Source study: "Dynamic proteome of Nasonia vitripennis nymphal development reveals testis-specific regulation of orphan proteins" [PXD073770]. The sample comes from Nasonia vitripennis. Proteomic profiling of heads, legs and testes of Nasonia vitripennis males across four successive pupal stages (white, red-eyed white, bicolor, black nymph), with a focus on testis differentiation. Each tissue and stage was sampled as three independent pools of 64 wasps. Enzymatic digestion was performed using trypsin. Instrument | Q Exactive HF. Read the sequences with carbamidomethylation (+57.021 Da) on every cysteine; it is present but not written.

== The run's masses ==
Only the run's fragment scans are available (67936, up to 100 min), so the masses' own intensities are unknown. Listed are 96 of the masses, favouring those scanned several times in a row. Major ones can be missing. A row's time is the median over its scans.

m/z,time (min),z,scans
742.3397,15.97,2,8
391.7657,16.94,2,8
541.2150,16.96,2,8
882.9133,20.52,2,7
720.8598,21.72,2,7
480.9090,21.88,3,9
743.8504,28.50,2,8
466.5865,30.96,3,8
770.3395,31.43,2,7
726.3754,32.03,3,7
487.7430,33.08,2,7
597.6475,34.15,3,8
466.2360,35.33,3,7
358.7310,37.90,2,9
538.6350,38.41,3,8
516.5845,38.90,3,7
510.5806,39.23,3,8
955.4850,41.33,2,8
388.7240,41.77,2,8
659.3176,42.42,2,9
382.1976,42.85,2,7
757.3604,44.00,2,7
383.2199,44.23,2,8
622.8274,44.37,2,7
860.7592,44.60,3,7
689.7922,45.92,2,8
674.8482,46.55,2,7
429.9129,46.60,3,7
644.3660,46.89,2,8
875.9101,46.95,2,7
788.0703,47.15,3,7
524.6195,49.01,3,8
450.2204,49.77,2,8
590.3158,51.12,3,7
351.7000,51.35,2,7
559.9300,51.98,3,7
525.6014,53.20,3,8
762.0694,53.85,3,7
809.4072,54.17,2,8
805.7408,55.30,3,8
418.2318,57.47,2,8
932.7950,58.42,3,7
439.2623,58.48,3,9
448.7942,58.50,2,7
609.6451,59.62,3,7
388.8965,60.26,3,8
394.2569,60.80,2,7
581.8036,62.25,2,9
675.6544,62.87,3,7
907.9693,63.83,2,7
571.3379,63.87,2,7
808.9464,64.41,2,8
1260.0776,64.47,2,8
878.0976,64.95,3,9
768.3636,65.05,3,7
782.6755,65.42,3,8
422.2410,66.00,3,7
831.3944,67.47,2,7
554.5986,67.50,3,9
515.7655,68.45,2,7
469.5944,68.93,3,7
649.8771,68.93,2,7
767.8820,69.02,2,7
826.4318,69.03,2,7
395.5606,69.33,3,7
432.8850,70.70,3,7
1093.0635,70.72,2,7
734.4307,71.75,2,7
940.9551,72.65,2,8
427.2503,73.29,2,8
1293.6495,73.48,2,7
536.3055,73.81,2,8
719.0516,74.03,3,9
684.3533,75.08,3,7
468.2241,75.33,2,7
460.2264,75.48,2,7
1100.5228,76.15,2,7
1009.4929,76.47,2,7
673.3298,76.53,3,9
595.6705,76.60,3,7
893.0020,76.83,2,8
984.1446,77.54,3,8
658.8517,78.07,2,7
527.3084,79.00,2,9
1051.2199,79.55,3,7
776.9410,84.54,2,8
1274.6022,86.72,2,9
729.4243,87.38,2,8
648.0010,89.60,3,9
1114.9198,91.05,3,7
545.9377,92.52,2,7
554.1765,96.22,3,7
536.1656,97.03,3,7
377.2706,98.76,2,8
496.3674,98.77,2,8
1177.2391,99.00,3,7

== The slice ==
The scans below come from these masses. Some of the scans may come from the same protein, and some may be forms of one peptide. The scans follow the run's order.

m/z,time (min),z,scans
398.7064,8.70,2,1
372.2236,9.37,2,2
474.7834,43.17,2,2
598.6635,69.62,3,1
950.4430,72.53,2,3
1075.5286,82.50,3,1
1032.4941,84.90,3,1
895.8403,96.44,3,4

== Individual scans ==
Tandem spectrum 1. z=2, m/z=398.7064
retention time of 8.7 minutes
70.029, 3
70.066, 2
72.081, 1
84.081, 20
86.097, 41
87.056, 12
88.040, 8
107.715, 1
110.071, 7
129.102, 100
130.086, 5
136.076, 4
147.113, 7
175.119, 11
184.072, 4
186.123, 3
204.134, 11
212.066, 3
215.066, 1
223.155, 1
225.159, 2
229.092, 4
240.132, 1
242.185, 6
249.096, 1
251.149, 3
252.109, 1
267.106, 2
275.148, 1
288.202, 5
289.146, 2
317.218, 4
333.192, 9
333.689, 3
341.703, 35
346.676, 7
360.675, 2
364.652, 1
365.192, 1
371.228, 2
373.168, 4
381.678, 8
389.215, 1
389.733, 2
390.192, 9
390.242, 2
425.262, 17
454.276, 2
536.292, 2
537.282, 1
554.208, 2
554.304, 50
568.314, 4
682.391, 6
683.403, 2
Best candidate: NNNHAVK (confidence 90%)
Assigned peaks: 72.08 is imm V; 84.08 is imm K-NH3; 87.06 is a1; 110.07 is imm H; 129.10 is y1-H2O; 130.09 is y1-NH3; 147.11 is y1; 212.07 is b2-NH3; 229.09 is b2; 317.22 is y3; 390.19 is prec-NH3++; 454.28 is y4; 568.31 is y5

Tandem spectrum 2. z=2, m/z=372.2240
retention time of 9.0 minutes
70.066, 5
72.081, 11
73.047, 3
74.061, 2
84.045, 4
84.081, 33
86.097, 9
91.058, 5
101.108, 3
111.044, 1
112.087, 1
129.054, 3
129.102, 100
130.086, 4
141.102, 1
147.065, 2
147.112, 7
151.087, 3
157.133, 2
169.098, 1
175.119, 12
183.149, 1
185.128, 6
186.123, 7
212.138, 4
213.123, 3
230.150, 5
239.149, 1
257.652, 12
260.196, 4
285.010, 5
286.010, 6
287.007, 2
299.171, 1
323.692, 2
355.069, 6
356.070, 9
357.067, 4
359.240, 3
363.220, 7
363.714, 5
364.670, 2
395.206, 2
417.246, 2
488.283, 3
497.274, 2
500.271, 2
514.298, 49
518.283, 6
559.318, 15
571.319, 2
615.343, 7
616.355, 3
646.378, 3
Best candidate: KTPAQAK (confidence 95%)
Assigned peaks: 70.07 is imm P; 74.06 is imm T; 84.05 is imm Q-NH3; 84.08 is imm K-NH3; 101.11 is a1; 129.10 is y1-H2O; 130.09 is y1-NH3; 147.11 is y1; 212.14 is b2-H2O; 213.12 is b2-NH3; 230.15 is b2; 257.65 is y5++; 299.17 is b6++; 363.22 is prec-H2O++; 363.71 is prec-NH3++; 417.25 is y4; 497.27 is y5-NH3; 514.30 is y5; 615.34 is y6

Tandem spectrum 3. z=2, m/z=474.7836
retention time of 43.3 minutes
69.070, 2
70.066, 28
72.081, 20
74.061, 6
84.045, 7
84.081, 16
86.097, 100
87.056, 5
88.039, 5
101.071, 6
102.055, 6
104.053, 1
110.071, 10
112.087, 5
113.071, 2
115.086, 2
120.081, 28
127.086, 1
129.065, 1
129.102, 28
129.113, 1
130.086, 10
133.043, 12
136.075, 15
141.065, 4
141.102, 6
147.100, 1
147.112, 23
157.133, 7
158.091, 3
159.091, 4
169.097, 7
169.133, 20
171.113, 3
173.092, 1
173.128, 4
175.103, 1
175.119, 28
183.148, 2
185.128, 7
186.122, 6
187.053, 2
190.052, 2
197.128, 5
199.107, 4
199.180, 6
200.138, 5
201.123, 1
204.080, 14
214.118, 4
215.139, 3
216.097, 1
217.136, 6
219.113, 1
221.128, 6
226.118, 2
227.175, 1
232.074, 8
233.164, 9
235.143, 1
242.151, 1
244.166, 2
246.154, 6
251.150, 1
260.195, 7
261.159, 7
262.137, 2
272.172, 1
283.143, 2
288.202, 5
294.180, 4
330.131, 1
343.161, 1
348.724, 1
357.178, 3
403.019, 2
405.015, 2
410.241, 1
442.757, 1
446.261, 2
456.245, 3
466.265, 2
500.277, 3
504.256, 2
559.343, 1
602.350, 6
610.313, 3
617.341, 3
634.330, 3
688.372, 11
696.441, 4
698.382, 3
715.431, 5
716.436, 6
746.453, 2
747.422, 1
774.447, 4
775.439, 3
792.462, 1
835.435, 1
Best candidate: no confident match

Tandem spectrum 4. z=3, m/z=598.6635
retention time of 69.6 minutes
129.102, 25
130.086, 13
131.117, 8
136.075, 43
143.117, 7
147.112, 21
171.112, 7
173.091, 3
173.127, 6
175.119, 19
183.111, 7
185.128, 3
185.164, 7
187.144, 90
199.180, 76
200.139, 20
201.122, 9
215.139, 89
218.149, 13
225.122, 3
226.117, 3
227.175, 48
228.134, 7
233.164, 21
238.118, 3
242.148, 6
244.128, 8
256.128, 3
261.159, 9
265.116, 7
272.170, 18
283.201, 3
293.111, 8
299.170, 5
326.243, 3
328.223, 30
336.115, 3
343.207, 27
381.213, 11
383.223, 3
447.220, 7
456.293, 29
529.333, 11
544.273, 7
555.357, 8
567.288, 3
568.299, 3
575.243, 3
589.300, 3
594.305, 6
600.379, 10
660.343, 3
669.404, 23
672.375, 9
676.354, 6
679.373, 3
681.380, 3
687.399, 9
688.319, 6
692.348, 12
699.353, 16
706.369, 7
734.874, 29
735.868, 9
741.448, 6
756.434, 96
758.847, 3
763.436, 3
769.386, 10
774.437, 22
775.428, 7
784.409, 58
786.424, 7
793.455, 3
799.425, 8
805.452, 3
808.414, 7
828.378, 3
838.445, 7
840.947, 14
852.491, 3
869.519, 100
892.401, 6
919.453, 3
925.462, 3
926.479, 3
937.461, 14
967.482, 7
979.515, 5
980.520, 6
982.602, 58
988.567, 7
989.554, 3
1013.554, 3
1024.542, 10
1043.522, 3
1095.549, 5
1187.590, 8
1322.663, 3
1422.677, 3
Best candidate: LLVAMMRPLPQYYAK (confidence 99%)
Assigned peaks: 129.10 is y1-H2O; 130.09 is y1-NH3; 136.08 is imm Y; 147.11 is y1; 199.18 is a2; 200.14 is y2-H2O; 201.12 is y2-NH3; 218.15 is y2; 227.18 is b2; 326.24 is b3; 381.21 is y3; 544.27 is y4; 699.35 is y11++; 734.87 is y12++; 769.39 is y6; 784.41 is y13++; 840.95 is y14++; 979.52 is y8; 980.52 is y8 iso1
Probable co-eluting peptide: TLILSNVIAPR, 2+, precursor 598.87. Ions: 175.12 is y1; 215.14 is b2; 272.17 is y2; 328.22 is b3; 343.21 is y3; 456.29 is y4; 555.36 is y5; 669.40 is y6; 741.45 is b7; 756.43 is y7; 869.52 is y8; 982.60 is y9

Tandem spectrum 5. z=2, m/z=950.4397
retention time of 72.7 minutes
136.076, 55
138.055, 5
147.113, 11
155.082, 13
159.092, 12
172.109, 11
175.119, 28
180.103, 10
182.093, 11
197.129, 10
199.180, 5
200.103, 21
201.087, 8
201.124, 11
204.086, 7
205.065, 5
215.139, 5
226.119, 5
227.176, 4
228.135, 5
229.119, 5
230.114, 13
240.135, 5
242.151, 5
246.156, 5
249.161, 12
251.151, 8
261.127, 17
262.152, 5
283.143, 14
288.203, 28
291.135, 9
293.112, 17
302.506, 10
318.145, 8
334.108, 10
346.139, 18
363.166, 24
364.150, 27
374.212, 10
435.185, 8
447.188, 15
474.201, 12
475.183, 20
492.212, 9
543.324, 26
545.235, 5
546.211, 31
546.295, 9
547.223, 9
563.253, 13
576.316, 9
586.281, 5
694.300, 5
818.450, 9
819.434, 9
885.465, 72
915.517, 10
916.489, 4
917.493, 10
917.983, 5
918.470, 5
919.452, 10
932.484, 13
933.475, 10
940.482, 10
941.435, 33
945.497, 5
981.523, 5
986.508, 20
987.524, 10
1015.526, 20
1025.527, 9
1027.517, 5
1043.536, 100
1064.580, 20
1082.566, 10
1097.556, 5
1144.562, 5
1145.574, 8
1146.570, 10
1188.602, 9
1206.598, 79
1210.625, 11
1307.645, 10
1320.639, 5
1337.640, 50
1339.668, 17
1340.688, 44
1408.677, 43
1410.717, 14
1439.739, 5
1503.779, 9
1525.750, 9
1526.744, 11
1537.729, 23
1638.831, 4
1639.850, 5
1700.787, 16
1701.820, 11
Best candidate: QAYEAMYGTPLEEELR (confidence 99%)
Assigned peaks: 136.08 is imm Y; 172.11 is a2; 175.12 is y1; 182.09 is b2-H2O; 200.10 is b2; 201.09 is internal EA; 288.20 is y2; 293.11 is internal YE; 346.14 is b3-NH3; 363.17 is b3; 364.15 is internal AYE; 435.19 is internal AYEA; 474.20 is b4-H2O; 475.18 is b4-NH3; 492.21 is b4; 545.24 is b5-H2O; 885.47 is y7; 941.44 is prec-H2O++; 986.51 is y8; 1025.53 is y9-H2O; 1043.54 is y9; 1206.60 is y10; 1337.64 is y11; 1408.68 is y12; 1537.73 is y13; 1700.79 is y14

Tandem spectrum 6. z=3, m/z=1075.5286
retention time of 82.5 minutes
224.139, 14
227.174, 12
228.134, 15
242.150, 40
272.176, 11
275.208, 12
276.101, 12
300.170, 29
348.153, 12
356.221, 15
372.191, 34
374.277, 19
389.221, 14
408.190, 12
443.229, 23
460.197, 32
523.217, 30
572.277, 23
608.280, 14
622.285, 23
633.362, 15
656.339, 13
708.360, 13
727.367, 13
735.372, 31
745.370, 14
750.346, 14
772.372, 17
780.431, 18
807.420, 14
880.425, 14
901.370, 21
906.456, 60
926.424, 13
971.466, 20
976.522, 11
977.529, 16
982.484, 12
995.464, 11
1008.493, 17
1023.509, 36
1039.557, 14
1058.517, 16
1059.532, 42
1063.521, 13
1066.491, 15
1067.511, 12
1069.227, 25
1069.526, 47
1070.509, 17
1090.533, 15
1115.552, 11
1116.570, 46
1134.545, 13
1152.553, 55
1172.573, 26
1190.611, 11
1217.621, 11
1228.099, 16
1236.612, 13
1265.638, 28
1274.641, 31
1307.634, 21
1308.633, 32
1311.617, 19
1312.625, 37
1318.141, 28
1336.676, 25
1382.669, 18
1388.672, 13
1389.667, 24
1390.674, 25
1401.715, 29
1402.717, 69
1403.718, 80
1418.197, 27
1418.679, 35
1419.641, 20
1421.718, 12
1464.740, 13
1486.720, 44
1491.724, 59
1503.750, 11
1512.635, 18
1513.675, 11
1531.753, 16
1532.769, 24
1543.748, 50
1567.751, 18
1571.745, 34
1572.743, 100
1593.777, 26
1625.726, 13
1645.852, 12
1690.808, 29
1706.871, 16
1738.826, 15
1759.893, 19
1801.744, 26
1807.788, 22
Best candidate: QIFAEYQNITGHDIEQAIENEFSGDVKK at M+1 (confidence 99%)
Assigned peaks: 224.14 is b2-H2O; 242.15 is b2; 275.21 is y2; 372.19 is b3-NH3; 374.28 is y3; 389.22 is b3; 443.23 is b4-NH3; 572.28 is b5-NH3; 633.36 is y6; 750.35 is b13-H2O++; 780.43 is y7; 880.43 is b7; 971.47 is b17-NH3++; 1008.49 is y18++; 1023.51 is y9; 1069.53 is prec-NH3+++; 1090.53 is b9-NH3; 1115.55 is y20++; 1134.55 is y10-H2O; 1152.55 is y10; 1172.57 is y21++; 1190.61 is b10-H2O; 1228.10 is y22-NH3++; 1236.61 is y22++; 1265.64 is b11; 1318.14 is y23++; 1336.68 is y12; 1382.67 is y24++; 1418.20 is y25++; 1464.74 is y13; 1491.72 is y26++; 1593.78 is y14; 1706.87 is y15

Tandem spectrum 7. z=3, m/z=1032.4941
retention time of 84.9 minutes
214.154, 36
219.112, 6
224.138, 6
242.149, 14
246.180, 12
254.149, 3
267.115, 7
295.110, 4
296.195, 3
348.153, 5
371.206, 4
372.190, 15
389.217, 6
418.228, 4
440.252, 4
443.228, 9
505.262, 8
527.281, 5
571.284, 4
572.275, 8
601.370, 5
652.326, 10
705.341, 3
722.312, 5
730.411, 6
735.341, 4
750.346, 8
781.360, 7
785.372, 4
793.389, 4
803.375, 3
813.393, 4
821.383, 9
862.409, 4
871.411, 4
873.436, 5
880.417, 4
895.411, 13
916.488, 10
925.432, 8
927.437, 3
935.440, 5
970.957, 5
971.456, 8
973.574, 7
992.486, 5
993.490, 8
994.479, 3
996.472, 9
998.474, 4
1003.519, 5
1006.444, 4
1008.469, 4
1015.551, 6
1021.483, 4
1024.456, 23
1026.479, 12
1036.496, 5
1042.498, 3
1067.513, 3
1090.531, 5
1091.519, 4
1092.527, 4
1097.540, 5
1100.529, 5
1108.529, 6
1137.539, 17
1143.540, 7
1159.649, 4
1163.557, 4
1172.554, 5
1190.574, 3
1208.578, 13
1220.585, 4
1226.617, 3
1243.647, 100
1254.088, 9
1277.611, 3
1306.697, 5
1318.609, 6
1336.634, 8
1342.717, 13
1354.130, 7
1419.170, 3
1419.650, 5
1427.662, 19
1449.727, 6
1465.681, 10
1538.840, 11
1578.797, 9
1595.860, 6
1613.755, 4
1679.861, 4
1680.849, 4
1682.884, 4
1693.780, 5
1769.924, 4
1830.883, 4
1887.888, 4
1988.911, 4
Best candidate: QIFAEYQNITGHDIEQAIENEFSGDVK (confidence 99%)
Assigned peaks: 214.15 is a2; 219.11 is internal FA; 224.14 is b2-H2O; 242.15 is b2; 246.18 is y2; 348.15 is internal FAE; 371.21 is b3-H2O; 372.19 is b3-NH3; 389.22 is b3; 418.23 is y4; 443.23 is b4-NH3; 505.26 is y5; 571.28 is b5-H2O; 572.28 is b5-NH3; 652.33 is y6; 735.34 is b6-NH3; 750.35 is b13-H2O++; 781.36 is y7; 862.41 is b7-H2O; 871.41 is b15-H2O++; 880.42 is b7; 895.41 is y8; 935.44 is b16-H2O++; 970.96 is b17-H2O++; 971.46 is b17-NH3++; 1006.44 is y9-H2O; 1024.46 is y9; 1026.48 is prec-H2O+++; 1036.50 is b18++; 1042.50 is y19-H2O++; 1090.53 is b9-NH3; 1092.53 is b19-NH3++; 1108.53 is y20++; 1137.54 is y10; 1163.56 is y21-H2O++; 1172.55 is y21++; 1190.57 is b10-H2O; 1208.58 is b10; 1254.09 is y22++; 1318.61 is y23++; 1336.63 is y12; 1354.13 is y24++; 1419.17 is y25-NH3++; 1427.66 is y25++; 1465.68 is y13; 1613.76 is b14-NH3; 1693.78 is y15; 1887.89 is b16; 1988.91 is y18

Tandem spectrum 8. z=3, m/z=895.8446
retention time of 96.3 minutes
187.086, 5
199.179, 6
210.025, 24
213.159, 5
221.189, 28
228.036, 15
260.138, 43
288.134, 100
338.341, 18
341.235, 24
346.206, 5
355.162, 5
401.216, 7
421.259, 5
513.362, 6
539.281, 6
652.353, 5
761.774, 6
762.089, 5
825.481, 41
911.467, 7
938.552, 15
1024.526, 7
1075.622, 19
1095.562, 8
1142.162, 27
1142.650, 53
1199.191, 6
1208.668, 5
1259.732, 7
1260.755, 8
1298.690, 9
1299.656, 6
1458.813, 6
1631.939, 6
Best candidate: unassigned
A peptide near this m/z would explain some peaks: TWLPAGEALLQMIAIHLPSPVVAQK, 3+, precursor 895.17. Ions: 288.13 is b2; 346.21 is y3; 401.22 is b3; 825.48 is y8; 1075.62 is y10; 1631.94 is y15

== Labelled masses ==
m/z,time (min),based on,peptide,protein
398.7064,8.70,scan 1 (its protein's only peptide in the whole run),NNNHAVK,Protein kinase domain-containing protein (A0A7M7IVN2) (rests on one peptide)
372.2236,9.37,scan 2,KTPAQAK,Annexin (A0A7M7QZF3)
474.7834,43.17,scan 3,unassigned,-
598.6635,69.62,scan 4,LLVAMMRPLPQYYAK,Annexin (A0A7M7QZF3)
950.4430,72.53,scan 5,QAYEAMYGTPLEEELR,Annexin (A0A7M7QZF3)
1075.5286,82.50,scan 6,QIFAEYQNITGHDIEQAIENEFSGDVKK at M+1,Annexin (A0A7M7QZF3)
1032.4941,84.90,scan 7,QIFAEYQNITGHDIEQAIENEFSGDVK,Annexin (A0A7M7QZF3)
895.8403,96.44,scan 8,unassigned,-

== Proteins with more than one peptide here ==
- Scans 2, 4, 5, 6 and 7: 5 peptides of Annexin (A0A7M7QZF3). These scans cover residues 243-249, 325-339, 372-387 and 453-480 of its 562 residues.